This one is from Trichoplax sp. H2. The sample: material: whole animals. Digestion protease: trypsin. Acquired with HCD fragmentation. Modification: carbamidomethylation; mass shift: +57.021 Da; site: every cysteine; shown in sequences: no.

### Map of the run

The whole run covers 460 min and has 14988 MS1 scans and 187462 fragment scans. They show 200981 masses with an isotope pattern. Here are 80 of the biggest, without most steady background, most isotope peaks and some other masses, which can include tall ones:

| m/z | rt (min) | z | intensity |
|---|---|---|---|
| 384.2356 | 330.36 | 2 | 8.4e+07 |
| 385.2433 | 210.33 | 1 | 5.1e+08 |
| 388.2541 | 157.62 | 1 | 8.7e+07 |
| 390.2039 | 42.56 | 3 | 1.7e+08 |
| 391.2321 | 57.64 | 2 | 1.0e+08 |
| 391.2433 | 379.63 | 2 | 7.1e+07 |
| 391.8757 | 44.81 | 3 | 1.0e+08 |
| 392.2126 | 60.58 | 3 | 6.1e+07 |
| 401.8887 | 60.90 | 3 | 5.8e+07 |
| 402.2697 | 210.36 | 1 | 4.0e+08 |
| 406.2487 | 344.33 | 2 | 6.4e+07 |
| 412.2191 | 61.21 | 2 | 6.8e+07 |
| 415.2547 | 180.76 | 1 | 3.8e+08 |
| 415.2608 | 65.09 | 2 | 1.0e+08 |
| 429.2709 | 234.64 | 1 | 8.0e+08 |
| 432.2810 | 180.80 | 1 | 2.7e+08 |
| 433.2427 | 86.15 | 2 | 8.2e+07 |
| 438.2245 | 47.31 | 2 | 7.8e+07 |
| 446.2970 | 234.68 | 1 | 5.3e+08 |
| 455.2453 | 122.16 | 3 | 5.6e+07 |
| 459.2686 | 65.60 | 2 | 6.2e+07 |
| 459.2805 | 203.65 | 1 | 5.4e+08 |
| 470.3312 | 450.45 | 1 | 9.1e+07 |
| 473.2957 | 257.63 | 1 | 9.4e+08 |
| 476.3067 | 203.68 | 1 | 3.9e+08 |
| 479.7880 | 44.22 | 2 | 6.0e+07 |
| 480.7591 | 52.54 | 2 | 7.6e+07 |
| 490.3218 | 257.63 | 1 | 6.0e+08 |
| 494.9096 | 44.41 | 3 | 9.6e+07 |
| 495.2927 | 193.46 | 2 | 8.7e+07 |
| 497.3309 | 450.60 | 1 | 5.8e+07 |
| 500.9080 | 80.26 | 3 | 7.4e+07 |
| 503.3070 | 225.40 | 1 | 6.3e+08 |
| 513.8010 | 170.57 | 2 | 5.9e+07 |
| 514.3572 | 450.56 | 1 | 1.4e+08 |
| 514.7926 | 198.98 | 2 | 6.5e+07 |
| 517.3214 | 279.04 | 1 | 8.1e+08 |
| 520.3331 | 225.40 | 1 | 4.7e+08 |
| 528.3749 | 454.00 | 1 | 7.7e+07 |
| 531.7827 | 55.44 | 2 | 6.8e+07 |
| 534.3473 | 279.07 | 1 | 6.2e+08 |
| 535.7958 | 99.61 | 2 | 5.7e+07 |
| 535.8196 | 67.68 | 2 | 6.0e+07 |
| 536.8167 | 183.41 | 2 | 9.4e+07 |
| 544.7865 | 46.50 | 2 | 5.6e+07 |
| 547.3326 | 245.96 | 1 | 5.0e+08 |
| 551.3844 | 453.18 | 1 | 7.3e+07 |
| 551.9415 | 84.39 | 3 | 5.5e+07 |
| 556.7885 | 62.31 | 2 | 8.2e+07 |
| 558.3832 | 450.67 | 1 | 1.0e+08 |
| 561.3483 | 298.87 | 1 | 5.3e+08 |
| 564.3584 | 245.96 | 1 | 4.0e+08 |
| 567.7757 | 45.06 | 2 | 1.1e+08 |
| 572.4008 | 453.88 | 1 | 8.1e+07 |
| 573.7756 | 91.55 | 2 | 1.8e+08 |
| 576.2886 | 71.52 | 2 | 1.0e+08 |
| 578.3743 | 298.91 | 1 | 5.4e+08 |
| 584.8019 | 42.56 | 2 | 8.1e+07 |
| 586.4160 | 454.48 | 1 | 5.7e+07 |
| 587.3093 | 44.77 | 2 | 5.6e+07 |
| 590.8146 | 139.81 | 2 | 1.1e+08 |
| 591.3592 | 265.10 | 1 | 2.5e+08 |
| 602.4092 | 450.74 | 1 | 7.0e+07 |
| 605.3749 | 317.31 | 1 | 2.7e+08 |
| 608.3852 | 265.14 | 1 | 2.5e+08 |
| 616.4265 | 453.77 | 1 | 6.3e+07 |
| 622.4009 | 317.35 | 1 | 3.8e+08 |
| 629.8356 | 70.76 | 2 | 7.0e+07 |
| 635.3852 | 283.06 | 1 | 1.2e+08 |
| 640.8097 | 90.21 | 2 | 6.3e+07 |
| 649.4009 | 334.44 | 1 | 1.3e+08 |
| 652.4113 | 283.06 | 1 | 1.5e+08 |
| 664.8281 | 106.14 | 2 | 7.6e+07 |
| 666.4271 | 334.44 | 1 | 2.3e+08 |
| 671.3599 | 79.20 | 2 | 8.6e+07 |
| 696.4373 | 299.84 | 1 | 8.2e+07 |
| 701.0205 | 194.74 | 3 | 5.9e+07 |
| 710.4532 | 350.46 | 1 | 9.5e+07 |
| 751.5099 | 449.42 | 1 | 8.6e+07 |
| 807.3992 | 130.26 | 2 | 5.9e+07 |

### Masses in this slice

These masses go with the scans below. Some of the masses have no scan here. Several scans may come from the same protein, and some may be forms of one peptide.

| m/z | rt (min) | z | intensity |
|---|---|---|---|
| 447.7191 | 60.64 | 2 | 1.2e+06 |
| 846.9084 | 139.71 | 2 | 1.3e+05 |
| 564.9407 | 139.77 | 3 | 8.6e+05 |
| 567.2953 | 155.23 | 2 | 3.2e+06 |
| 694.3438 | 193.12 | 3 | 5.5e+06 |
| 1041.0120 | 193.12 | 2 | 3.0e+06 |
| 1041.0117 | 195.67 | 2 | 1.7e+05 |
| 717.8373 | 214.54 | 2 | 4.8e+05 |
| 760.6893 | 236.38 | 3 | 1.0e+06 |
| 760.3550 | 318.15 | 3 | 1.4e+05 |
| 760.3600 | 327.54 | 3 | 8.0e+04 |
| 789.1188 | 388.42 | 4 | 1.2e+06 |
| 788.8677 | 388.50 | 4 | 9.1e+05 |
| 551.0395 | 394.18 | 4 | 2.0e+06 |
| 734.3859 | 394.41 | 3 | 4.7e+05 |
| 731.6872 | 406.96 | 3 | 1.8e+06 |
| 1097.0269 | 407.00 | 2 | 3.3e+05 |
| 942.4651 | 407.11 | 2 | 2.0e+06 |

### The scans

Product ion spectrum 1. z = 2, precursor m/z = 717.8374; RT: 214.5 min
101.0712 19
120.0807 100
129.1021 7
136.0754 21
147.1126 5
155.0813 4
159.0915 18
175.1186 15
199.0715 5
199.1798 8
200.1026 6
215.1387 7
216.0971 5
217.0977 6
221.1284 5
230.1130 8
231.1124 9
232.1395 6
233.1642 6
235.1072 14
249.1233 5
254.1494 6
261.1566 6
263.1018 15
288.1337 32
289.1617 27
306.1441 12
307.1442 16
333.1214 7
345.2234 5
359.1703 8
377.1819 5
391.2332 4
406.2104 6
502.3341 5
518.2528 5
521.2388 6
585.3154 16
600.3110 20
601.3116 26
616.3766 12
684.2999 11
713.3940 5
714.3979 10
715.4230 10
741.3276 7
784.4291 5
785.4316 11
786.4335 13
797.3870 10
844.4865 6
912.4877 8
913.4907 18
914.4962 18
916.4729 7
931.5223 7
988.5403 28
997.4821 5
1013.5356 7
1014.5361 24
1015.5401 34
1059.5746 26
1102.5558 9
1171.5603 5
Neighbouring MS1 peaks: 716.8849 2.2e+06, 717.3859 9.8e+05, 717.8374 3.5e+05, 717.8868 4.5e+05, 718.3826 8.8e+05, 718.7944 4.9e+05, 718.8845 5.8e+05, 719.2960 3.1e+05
ID: FDSSSIIYDVCK isolated at M+1
Probability: 0.90
Labelled peaks: 147.1126 y1; 307.1442 y2; 406.2104 y3; 521.2388 y4; 684.2999 y5; 797.3870 y6; 1171.5603 y10; 263.1018 b2; 129.1021 y1-H2O; 235.1072 a2; 120.0807 immonium F; 136.0754 immonium Y
Another precursor seems to contribute: ASFITGAALPVDGGR [z=2] - 175.1186 y1; 232.1395 y2; 289.1617 y3; 306.1441 b3; 600.3110 y6; 713.3940 y7; 784.4291 y8; 912.4877 y10; 1013.5356 y11

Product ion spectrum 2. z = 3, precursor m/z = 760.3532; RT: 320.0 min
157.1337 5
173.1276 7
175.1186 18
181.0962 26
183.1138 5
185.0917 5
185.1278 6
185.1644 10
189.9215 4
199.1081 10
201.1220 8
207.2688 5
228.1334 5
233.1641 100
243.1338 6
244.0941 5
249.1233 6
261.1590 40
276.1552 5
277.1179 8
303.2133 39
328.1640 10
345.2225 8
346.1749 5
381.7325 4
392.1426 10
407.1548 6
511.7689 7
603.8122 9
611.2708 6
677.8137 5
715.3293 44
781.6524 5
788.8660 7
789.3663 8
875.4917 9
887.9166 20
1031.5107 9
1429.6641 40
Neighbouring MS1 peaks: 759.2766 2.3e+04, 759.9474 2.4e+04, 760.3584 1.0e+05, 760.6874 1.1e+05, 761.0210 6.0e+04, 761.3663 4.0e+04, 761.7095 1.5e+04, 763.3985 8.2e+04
ID: LFEDPTFPAN[Deamidated]DSSLYYDKR
Probability: 0.80
Labelled peaks: 175.1186 y1; 303.2133 y2; 1031.5107 y8; 1429.6641 y12; 715.3293 y12²⁺; 788.8660 y13²⁺; 887.9166 y15²⁺; 261.1590 b2; 233.1641 a2; 173.1276 internal SL-CO; 181.0962 internal PT-H2O; 183.1138 internal SL-H2O; 199.1081 internal PT; 201.1220 internal SL; 249.1233 internal TF; 277.1179 internal FE; 328.1640 internal PTF-H2O; 346.1749 internal PTF; 392.1426 internal FED; 789.3663 y13²⁺ isotope

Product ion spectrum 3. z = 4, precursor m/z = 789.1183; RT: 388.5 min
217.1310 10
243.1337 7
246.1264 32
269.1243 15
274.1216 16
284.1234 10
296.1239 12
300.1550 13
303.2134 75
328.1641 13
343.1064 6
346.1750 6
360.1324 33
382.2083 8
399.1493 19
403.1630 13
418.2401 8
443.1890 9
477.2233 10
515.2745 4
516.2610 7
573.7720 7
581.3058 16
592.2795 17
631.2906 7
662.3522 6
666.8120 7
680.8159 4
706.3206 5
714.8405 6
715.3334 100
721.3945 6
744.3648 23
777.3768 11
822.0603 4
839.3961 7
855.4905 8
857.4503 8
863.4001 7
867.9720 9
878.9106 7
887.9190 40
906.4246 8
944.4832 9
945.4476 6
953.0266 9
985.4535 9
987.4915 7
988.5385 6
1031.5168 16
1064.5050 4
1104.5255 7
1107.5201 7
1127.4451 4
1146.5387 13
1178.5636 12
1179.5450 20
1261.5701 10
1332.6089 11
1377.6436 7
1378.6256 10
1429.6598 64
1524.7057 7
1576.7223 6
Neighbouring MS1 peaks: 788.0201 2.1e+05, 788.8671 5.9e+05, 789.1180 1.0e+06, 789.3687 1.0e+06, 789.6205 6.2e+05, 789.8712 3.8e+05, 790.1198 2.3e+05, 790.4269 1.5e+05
ID: AQCLESGKLFEDPTFPAN[Deamidated]DSSLYYDKR isolated at M+1
Probability: 0.90
Labelled peaks: 303.2134 y2; 418.2401 y3; 581.3058 y4; 744.3648 y5; 857.4503 y6; 944.4832 y7; 1031.5168 y8; 516.2610 y8²⁺; 1146.5387 y9; 573.7720 y9²⁺; 1261.5701 y10; 631.2906 y10²⁺; 1332.6089 y11; 666.8120 y11²⁺; 1429.6598 y12; 715.3334 y12²⁺; 477.2233 y12³⁺; 839.3961 y14²⁺; 887.9190 y15²⁺; 592.2795 y15³⁺; 822.0603 y21³⁺; 360.1324 b3; 987.4915 b9; 1378.6256 b12; 1576.7223 b14; 706.3206 y12-H2O²⁺; 878.9106 y15-H2O²⁺; 343.1064 b3-NH3; 680.8159 b12-H2O²⁺; 243.1337 internal LE; 246.1264 internal CL-CO; 274.1216 internal CL; 284.1234 internal PAN[Deamidated]; 328.1641 internal PTF-H2O; 346.1750 internal PTF; 399.1493 internal PAN[Deamidated]D; 403.1630 internal CLE

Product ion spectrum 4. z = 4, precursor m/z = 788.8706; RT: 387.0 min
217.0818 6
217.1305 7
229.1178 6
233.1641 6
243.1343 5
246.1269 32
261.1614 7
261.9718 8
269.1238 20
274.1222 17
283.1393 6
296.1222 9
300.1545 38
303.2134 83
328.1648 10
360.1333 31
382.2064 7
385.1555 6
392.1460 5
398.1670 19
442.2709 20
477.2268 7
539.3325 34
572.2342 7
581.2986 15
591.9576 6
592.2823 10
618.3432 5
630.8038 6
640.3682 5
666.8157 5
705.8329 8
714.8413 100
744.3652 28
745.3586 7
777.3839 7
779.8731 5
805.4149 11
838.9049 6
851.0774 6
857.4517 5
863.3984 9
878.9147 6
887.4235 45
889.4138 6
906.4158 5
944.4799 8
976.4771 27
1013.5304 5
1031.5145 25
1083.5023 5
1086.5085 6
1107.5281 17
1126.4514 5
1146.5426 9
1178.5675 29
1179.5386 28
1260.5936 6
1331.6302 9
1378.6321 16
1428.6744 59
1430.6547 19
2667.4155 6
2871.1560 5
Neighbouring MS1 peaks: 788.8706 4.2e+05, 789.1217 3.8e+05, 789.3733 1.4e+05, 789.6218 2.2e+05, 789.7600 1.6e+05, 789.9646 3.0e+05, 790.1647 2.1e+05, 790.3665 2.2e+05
ID: AQCLESGKLFEDPTFPANDSSLYYDKR isolated at M+1
Probability: 0.99
Labelled peaks: 303.2134 y2; 581.2986 y4; 744.3652 y5; 857.4517 y6; 944.4799 y7; 1031.5145 y8; 1146.5426 y9; 1260.5936 y10; 630.8038 y10²⁺; 1331.6302 y11; 1428.6744 y12; 714.8413 y12²⁺; 838.9049 y14²⁺; 887.4235 y15²⁺; 591.9576 y15³⁺; 360.1333 b3; 1378.6321 b12; 705.8329 y12-H2O²⁺; 878.9147 y15-NH3²⁺; 779.8731 b14-H2O²⁺; 217.0818 internal ES; 233.1641 internal LF-CO; 243.1343 internal LE; 246.1269 internal CL-CO; 261.1614 internal LF; 274.1222 internal CL; 283.1393 internal PAN; 392.1460 internal FED; 398.1670 internal PAND; 572.2342 internal PANDSS

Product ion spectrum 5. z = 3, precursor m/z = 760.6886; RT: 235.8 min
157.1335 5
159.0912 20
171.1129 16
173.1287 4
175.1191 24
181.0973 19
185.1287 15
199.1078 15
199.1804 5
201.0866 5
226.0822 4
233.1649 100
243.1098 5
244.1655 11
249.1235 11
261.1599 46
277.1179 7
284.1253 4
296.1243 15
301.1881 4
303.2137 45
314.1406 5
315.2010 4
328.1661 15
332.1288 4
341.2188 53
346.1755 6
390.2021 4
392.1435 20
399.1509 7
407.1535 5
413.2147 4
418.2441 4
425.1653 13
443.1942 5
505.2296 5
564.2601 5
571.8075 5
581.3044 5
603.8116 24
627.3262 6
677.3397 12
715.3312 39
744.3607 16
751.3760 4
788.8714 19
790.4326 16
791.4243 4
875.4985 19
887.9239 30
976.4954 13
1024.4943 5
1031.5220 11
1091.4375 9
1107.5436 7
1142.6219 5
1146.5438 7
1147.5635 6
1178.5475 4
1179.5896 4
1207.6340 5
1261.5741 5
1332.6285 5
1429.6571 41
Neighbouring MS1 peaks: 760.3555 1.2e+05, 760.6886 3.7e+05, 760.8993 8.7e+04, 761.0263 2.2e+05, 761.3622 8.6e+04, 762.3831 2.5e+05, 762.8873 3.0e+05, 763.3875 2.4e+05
ID: LFEDPTFPAN[Deamidated]DSSLYYDKR isolated at M+1
Probability: 0.90
Labelled peaks: 175.1191 y1; 303.2137 y2; 418.2441 y3; 581.3044 y4; 744.3607 y5; 1031.5220 y8; 1146.5438 y9; 1261.5741 y10; 1332.6285 y11; 1429.6571 y12; 715.3312 y12²⁺; 788.8714 y13²⁺; 887.9239 y15²⁺; 261.1599 b2; 390.2021 b3; 505.2296 b4; 233.1649 a2; 171.1129 internal PT-CO; 181.0973 internal PT-H2O; 199.1078 internal PT; 249.1235 internal TF; 277.1179 internal FE; 284.1253 internal PAN[Deamidated]; 328.1661 internal PTF-H2O; 346.1755 internal PTF; 392.1435 internal FED; 399.1509 internal PAN[Deamidated]D

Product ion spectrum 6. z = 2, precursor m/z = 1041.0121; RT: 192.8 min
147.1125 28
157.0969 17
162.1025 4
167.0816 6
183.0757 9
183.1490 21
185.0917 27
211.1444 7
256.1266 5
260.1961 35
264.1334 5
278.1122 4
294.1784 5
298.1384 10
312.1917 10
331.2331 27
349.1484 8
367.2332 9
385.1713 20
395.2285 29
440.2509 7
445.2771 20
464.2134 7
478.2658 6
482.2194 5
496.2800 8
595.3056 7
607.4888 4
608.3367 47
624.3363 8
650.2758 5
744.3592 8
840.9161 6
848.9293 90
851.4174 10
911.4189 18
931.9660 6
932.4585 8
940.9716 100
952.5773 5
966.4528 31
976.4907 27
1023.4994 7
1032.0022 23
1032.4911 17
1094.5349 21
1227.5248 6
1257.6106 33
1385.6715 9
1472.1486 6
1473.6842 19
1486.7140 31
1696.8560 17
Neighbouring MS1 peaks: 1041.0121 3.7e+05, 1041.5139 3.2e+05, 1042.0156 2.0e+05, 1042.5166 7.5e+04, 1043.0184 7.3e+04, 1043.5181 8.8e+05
ID: [Acetyl]-SAPSPITQYKDQDYNALK
Probability: 0.99
Labelled peaks: 147.1125 y1; 260.1961 y2; 331.2331 y3; 445.2771 y4; 608.3367 y5; 851.4174 y7; 966.4528 y8; 1094.5349 y9; 1257.6106 y10; 1385.6715 y11; 1486.7140 y12; 1696.8560 y14; 848.9293 y14²⁺; 940.9716 y16²⁺; 976.4907 y17²⁺; 298.1384 b3; 385.1713 b4; 482.2194 b5; 595.3056 b6; 1473.6842 b13; 911.4189 b16²⁺; 931.9660 y16-H2O²⁺; 932.4585 y16-NH3²⁺; 183.0757 b2-H2O; 464.2134 b5-H2O; 1032.0022 prec-H2O²⁺; 1032.4911 prec-NH3²⁺; 157.0969 internal PS-CO; 167.0816 internal PS-H2O; 183.1490 internal PI-CO; 185.0917 internal PS; 211.1444 internal PI; 256.1266 internal APS; 278.1122 internal YN; 294.1784 internal PIT-H2O; 312.1917 internal PIT; 349.1484 internal YNA; 395.2285 internal PSPI; 440.2509 internal PITQ; 624.3363 internal PSPITQ

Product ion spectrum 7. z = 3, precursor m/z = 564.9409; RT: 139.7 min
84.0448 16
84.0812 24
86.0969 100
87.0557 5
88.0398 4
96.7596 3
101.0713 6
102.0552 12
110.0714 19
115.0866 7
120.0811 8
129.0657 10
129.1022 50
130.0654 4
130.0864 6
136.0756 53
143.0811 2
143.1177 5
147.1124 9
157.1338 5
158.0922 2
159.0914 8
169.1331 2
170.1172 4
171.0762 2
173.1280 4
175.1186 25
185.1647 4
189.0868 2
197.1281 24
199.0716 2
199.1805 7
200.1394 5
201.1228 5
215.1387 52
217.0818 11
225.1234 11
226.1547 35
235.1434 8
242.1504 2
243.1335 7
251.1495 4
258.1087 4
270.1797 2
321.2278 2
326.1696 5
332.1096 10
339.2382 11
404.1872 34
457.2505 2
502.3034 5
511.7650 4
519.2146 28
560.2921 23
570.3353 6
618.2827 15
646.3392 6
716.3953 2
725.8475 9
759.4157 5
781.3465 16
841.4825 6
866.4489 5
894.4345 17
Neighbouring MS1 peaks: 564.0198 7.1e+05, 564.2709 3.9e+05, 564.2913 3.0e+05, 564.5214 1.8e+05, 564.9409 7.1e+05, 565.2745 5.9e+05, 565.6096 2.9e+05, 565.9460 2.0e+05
ID: EITDDPKLYVDGGDR
Probability: 0.99
Labelled peaks: 175.1186 y1; 404.1872 y4; 519.2146 y5; 618.2827 y6; 781.3465 y7; 894.4345 y8; 511.7650 y9²⁺; 560.2921 y10²⁺; 725.8475 y13²⁺; 243.1335 b2; 158.0922 y1-NH3; 225.1234 b2-H2O; 326.1696 b3-H2O; 102.0552 a1; 215.1387 a2; 189.0868 internal TD-CO; 199.0716 internal TD-H2O; 217.0818 internal TD; 226.1547 internal PK; 332.1096 internal TDD; 339.2382 internal PKL; 502.3034 internal PKLY; 716.3953 internal PKLYVD; 84.0448 immonium E-H2O; 84.0812 immonium K-NH3; 86.0969 immonium L/I; 88.0398 immonium D; 136.0756 immonium Y

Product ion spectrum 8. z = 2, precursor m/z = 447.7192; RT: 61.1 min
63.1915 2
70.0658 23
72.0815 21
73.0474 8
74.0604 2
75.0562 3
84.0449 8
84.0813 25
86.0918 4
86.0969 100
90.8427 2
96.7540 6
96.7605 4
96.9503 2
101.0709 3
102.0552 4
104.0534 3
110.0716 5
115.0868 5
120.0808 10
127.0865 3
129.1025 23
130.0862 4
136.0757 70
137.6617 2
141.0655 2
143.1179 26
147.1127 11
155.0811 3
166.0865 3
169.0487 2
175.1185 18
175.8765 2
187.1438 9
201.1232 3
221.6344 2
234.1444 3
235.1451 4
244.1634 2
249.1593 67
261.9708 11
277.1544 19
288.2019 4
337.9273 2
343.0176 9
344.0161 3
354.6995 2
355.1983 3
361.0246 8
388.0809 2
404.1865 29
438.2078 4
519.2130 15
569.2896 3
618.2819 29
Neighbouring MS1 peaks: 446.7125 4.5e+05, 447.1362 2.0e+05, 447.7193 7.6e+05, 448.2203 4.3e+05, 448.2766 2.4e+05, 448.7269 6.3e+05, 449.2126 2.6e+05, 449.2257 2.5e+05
Against scan 7, this peptide measures about 798.38 Da lighter. The peaks in common include scan 7's y1, y4, y5 and y6.
ID: LYVDGGDR
Probability: 0.95
Labelled peaks: 175.1185 y1; 404.1865 y4; 519.2130 y5; 618.2819 y6; 277.1544 b2; 249.1593 a2; 72.0815 immonium V; 86.0969 immonium L/I; 136.0757 immonium Y

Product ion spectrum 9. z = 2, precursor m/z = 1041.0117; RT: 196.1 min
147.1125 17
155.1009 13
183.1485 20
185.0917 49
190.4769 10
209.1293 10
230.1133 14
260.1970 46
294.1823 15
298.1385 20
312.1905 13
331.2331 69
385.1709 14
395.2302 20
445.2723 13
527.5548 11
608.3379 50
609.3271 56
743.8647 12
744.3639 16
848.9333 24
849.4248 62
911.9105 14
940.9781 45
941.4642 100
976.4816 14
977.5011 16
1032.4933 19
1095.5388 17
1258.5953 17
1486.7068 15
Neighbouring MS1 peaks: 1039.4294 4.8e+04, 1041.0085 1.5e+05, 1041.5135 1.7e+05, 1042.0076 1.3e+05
The same precursor as scan 6, but 3 min later. Shared peaks include scan 6's y2, y3, y4, y5, y12, y14²⁺, y16²⁺ and y17²⁺.
ID: [Acetyl]-SAPSPITQYKDQDYNALK
Probability: 0.99
Labelled peaks: 147.1125 y1; 260.1970 y2; 331.2331 y3; 445.2723 y4; 608.3379 y5; 1486.7068 y12; 743.8647 y12²⁺; 848.9333 y14²⁺; 940.9781 y16²⁺; 976.4816 y17²⁺; 298.1385 b3; 385.1709 b4; 1032.4933 prec-NH3²⁺; 185.0917 internal PS; 230.1133 internal TQ; 294.1823 internal PIT-H2O; 312.1905 internal PIT; 395.2302 internal PSPI; 744.3639 y12²⁺ isotope

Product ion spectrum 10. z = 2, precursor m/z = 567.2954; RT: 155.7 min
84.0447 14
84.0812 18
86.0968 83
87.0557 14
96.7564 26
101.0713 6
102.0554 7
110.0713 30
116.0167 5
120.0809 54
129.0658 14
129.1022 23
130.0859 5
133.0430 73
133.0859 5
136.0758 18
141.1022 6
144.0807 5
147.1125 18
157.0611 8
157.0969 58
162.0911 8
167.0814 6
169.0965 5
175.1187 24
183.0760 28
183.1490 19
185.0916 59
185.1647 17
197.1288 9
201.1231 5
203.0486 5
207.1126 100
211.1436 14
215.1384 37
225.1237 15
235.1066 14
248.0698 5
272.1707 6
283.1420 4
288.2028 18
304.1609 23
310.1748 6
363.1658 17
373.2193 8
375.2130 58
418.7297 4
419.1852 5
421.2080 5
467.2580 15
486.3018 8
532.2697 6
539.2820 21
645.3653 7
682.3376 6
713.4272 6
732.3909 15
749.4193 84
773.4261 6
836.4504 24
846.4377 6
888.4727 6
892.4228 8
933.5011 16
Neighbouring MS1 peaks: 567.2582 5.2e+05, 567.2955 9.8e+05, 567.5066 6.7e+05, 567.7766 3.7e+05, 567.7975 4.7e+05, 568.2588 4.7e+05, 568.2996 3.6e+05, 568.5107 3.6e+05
Relative to scan 9, the neutral mass is about 947.43 Da lighter. Shared peaks include that scan's y1. Moved by the same mass, divided by the ion's charge: scan 9's y12 to 539.2820 (y4 here), y14²⁺ to 375.2130 (y6²⁺ here), y16²⁺ to 467.2580 (y8²⁺ here).
ID: [Acetyl]-SAPSPITQYK
Probability: 0.99
Labelled peaks: 147.1125 y1; 310.1748 y2; 539.2820 y4; 749.4193 y6; 375.2130 y6²⁺; 836.4504 y7; 418.7297 y7²⁺; 933.5011 y8; 467.2580 y8²⁺; 129.1022 y1-H2O; 130.0859 y1-NH3; 421.2080 y3-NH3; 732.3909 y6-NH3; 183.0760 b2-H2O; 102.0554 a1; 84.0447 immonium Q-NH3; 84.0812 immonium K-NH3; 86.0968 immonium L/I; 101.0713 immonium Q; 136.0758 immonium Y

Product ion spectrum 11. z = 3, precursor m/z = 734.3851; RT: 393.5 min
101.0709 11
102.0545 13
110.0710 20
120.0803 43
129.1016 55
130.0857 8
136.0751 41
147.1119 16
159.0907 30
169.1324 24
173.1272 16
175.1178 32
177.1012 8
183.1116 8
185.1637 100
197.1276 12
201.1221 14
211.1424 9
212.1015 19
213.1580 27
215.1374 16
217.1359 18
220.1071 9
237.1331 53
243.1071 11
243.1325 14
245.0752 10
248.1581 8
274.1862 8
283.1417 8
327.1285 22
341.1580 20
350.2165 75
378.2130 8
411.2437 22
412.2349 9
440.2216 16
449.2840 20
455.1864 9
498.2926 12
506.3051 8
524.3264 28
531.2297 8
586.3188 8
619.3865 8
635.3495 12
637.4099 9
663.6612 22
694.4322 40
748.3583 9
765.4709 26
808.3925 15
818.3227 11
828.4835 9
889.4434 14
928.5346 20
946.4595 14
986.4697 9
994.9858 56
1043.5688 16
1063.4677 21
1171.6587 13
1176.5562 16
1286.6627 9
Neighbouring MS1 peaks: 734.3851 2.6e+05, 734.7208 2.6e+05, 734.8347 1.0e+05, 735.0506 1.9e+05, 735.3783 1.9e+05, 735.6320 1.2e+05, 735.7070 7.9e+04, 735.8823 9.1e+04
ID: VIPNDQTFDKDYAGILHVR
Probability: 0.99
Labelled peaks: 175.1178 y1; 274.1862 y2; 411.2437 y3; 524.3264 y4; 637.4099 y5; 694.4322 y6; 765.4709 y7; 928.5346 y8; 1043.5688 y9; 1171.6587 y10; 1286.6627 y11; 889.4434 y15²⁺; 946.4595 y16²⁺; 994.9858 y17²⁺; 663.6612 y17³⁺; 213.1580 b2; 986.4697 y17-NH3²⁺; 185.1637 a2; 211.1424 internal IP; 212.1015 internal PN; 237.1331 internal HV; 327.1285 internal PND; 350.2165 internal LHV; 455.1864 internal PNDQ; 101.0709 immonium Q; 110.0710 immonium H; 120.0803 immonium F; 136.0751 immonium Y

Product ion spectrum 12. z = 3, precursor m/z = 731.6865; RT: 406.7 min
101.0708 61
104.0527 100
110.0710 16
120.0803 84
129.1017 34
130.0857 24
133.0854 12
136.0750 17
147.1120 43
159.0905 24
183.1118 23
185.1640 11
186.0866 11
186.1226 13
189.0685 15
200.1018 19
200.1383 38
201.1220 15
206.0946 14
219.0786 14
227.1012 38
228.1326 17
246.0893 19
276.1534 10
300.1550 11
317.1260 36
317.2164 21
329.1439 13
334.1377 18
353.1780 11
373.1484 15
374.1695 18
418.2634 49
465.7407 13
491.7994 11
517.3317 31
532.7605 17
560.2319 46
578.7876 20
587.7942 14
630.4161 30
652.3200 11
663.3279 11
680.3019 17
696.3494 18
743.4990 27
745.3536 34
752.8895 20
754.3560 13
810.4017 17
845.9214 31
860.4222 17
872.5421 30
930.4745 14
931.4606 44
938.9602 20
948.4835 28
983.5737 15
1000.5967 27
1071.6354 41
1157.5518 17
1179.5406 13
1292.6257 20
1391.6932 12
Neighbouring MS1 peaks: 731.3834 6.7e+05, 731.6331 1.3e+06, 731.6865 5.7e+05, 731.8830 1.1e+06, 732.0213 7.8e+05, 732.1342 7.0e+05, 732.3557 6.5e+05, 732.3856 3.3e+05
ID: MGQWADIVIDDRLPCFEK
Probability: 0.99
Labelled peaks: 147.1120 y1; 276.1534 y2; 680.3019 y5; 532.7605 y8²⁺; 1179.5406 y9; 1292.6257 y10; 1391.6932 y11; 696.3494 y11²⁺; 752.8895 y12²⁺; 810.4017 y13²⁺; 845.9214 y14²⁺; 938.9602 y15²⁺; 189.0685 b2; 317.1260 b3; 129.1017 y1-H2O; 130.0857 y1-NH3; 300.1550 internal ADI; 373.1484 internal WAD; 101.0708 immonium Q; 104.0527 immonium M; 120.0803 immonium F; 159.0905 immonium W

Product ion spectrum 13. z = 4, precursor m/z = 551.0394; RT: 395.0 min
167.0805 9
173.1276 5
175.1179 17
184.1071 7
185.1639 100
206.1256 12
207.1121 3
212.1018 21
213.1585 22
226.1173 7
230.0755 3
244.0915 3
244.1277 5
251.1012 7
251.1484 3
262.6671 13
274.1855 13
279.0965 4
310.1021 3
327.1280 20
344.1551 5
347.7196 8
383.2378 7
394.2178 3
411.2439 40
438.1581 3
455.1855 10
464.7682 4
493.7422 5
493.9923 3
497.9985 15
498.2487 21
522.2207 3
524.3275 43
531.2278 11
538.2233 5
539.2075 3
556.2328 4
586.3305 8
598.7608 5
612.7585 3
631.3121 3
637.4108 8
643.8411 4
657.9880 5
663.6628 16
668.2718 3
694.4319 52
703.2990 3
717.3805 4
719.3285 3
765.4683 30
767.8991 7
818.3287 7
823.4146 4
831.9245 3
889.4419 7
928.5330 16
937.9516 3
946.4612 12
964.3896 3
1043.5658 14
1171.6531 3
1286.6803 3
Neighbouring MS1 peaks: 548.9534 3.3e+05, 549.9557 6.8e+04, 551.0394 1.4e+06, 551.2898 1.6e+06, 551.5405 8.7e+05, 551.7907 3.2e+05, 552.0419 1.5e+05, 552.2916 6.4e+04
The same neutral mass as scan 11, in a different charge state. The peaks in common include that scan's y7, y8, y9, y10, y11, y15²⁺, y16²⁺ and y17³⁺.
ID: VIPNDQTFDKDYAGILHVR
Probability: 0.99
Labelled peaks: 175.1179 y1; 274.1855 y2; 411.2439 y3; 206.1256 y3²⁺; 524.3275 y4; 262.6671 y4²⁺; 637.4108 y5; 694.4319 y6; 347.7196 y6²⁺; 765.4683 y7; 383.2378 y7²⁺; 928.5330 y8; 464.7682 y8²⁺; 1043.5658 y9; 1171.6531 y10; 586.3305 y10²⁺; 1286.6803 y11; 643.8411 y11²⁺; 717.3805 y12²⁺; 767.8991 y13²⁺; 831.9245 y14²⁺; 889.4419 y15²⁺; 946.4612 y16²⁺; 631.3121 y16³⁺; 663.6628 y17³⁺; 497.9985 y17⁴⁺; 213.1585 b2; 394.2178 y3-NH3; 823.4146 y14-NH3²⁺; 937.9516 y16-NH3²⁺; 185.1639 a2; 184.1071 internal PN-CO; 212.1018 internal PN; 230.0755 internal ND; 244.0915 internal DQ; 244.1277 internal DK; 251.1012 internal DY-CO; 251.1484 internal LH; 279.0965 internal DY; 327.1280 internal PND; 455.1855 internal PNDQ; 556.2328 internal PNDQT; 703.2990 internal PNDQTF; 498.2487 y17⁴⁺ isotope

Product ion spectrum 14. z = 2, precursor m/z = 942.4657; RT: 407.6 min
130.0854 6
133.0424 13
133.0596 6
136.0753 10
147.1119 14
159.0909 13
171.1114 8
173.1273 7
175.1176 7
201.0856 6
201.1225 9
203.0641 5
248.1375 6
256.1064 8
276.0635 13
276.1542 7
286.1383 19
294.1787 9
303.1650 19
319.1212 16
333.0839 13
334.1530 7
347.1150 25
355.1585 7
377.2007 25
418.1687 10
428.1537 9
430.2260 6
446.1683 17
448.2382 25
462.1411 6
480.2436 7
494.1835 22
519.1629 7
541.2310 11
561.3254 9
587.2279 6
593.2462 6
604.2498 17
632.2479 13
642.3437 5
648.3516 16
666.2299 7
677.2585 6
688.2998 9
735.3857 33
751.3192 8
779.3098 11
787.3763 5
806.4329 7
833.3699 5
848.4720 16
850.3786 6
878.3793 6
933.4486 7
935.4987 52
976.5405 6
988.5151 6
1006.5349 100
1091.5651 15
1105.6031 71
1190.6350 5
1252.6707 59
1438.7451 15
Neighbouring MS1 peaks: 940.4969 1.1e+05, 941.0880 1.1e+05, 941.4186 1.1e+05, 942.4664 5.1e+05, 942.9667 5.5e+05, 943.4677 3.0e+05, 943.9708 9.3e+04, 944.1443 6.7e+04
ID: LGDCWFVASLSSLATEK
Probability: 0.99
Labelled peaks: 147.1119 y1; 276.1542 y2; 377.2007 y3; 448.2382 y4; 561.3254 y5; 648.3516 y6; 735.3857 y7; 848.4720 y8; 935.4987 y9; 1006.5349 y10; 1105.6031 y11; 1252.6707 y12; 1438.7451 y13; 171.1114 b2; 286.1383 b3; 446.1683 b4; 632.2479 b5; 779.3098 b6; 878.3793 b7; 130.0854 y1-NH3; 430.2260 y4-H2O; 988.5151 y10-H2O; 428.1537 b4-H2O; 604.2498 a5; 751.3192 a6; 933.4486 prec-H2O²⁺; 173.1273 internal SL-CO; 201.1225 internal SL; 276.0635 internal DC; 319.1212 internal CW-CO; 333.0839 internal GDC; 334.1530 internal WF; 347.1150 internal CW; 462.1411 internal DCW; 494.1835 internal CWF; 519.1629 internal GDCW; 593.2462 internal CWFV; 133.0424 immonium C(cam); 159.0909 immonium W

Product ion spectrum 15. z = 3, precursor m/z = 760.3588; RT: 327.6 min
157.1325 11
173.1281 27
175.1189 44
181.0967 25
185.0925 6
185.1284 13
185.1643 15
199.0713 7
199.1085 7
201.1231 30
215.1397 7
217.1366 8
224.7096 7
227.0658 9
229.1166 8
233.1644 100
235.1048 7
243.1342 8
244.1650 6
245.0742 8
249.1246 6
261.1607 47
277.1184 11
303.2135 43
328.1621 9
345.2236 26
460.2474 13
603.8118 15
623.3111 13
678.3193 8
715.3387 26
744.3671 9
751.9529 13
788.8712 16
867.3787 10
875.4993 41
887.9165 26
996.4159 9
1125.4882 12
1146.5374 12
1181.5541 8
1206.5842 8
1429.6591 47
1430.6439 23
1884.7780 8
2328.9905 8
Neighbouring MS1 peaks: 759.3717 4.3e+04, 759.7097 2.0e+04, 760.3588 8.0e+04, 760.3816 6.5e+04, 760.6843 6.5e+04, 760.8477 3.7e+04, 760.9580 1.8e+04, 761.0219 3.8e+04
ID: LFEDPTFPAN[Deamidated]DSSLYYDKR
Probability: 0.85
Labelled peaks: 175.1189 y1; 303.2135 y2; 744.3671 y5; 1146.5374 y9; 1429.6591 y12; 715.3387 y12²⁺; 788.8712 y13²⁺; 887.9165 y15²⁺; 261.1607 b2; 233.1644 a2; 173.1281 internal SL-CO; 181.0967 internal PT-H2O; 199.1085 internal PT; 201.1231 internal SL; 249.1246 internal TF; 277.1184 internal FE

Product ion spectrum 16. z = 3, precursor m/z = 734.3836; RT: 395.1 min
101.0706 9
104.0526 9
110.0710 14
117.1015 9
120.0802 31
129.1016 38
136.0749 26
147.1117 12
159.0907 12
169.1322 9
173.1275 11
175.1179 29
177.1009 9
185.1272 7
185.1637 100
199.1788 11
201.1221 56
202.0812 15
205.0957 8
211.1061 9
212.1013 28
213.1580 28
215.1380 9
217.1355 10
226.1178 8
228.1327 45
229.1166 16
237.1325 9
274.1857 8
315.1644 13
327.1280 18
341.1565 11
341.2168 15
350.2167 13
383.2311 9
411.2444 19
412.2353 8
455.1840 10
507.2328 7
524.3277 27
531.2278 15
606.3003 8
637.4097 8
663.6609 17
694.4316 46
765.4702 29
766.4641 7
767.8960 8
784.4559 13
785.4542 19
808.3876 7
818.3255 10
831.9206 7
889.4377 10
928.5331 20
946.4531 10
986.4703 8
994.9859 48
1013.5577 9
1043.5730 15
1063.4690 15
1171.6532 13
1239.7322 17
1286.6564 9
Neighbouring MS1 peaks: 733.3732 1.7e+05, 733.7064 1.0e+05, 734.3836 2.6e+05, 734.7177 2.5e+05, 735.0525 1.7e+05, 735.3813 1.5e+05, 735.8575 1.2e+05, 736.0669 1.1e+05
Same neutral mass as scan 13, at another charge and at about the same time. Shared peaks include that scan's y7, y8, y10, y13²⁺, y14²⁺, y15²⁺, y16²⁺ and y17³⁺.
ID: VIPNDQTFDKDYAGILHVR
Probability: 0.99
Labelled peaks: 175.1179 y1; 274.1857 y2; 411.2444 y3; 524.3277 y4; 637.4097 y5; 694.4316 y6; 765.4702 y7; 928.5331 y8; 1171.6532 y10; 767.8960 y13²⁺; 831.9206 y14²⁺; 889.4377 y15²⁺; 946.4531 y16²⁺; 994.9859 y17²⁺; 663.6609 y17³⁺; 213.1580 b2; 986.4703 y17-NH3²⁺; 185.1637 a2; 212.1013 internal PN; 237.1325 internal HV; 327.1280 internal PND; 350.2167 internal LHV; 455.1840 internal PNDQ; 101.0706 immonium Q; 110.0710 immonium H; 120.0802 immonium F; 136.0749 immonium Y

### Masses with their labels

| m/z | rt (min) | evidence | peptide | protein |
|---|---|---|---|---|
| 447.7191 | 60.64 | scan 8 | LYVDGGDR | Calpain catalytic domain-containing protein (B3RNL8) |
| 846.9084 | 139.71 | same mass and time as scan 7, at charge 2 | EITDDPKLYVDGGDR | Calpain catalytic domain-containing protein (B3RNL8) |
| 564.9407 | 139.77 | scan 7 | EITDDPKLYVDGGDR | Calpain catalytic domain-containing protein (B3RNL8) |
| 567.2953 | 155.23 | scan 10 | [Acetyl]-SAPSPITQYK | Calpain catalytic domain-containing protein (B3RNL8) |
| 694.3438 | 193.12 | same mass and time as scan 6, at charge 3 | [Acetyl]-SAPSPITQYKDQDYNALK | Calpain catalytic domain-containing protein (B3RNL8) |
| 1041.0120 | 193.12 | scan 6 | [Acetyl]-SAPSPITQYKDQDYNALK | Calpain catalytic domain-containing protein (B3RNL8) |
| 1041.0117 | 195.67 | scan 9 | [Acetyl]-SAPSPITQYKDQDYNALK | Calpain catalytic domain-containing protein (B3RNL8) |
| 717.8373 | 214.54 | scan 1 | FDSSSIIYDVCK isolated at M+1 | FERM domain-containing protein (B3RHY4) |
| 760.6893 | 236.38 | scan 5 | LFEDPTFPAN[Deamidated]DSSLYYDKR isolated at M+1 | Calpain catalytic domain-containing protein (B3RNL8) |
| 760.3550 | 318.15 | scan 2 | LFEDPTFPAN[Deamidated]DSSLYYDKR (uncertain) | Calpain catalytic domain-containing protein (B3RNL8), if the peptide is right |
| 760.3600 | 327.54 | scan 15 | LFEDPTFPAN[Deamidated]DSSLYYDKR | Calpain catalytic domain-containing protein (B3RNL8) |
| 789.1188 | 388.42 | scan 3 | AQCLESGKLFEDPTFPAN[Deamidated]DSSLYYDKR isolated at M+1 | Calpain catalytic domain-containing protein (B3RNL8) |
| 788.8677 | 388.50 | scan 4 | AQCLESGKLFEDPTFPANDSSLYYDKR isolated at M+1 | Calpain catalytic domain-containing protein (B3RNL8) |
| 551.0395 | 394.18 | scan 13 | VIPNDQTFDKDYAGILHVR | Calpain catalytic domain-containing protein (B3RNL8) |
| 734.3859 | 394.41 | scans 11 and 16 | VIPNDQTFDKDYAGILHVR | Calpain catalytic domain-containing protein (B3RNL8) |
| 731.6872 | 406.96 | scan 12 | MGQWADIVIDDRLPCFEK | Calpain catalytic domain-containing protein (B3RNL8) |
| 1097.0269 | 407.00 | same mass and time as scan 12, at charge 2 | MGQWADIVIDDRLPCFEK | Calpain catalytic domain-containing protein (B3RNL8) |
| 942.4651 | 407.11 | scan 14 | LGDCWFVASLSSLATEK | Calpain catalytic domain-containing protein (B3RNL8) |

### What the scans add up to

- Scans 3, 4, 5, 6, 7, 8, 9, 10, 11, 12, 13, 14, 15 and 16: 9 peptides of Calpain catalytic domain-containing protein (TRIADDRAFT_21543, B3RNL8, Trichoplax adhaerens). These scans cover residues 2-46, 58-72, 80-96, 102-120 and 124-141 of its 484 residues. Scan 2 may belong here too.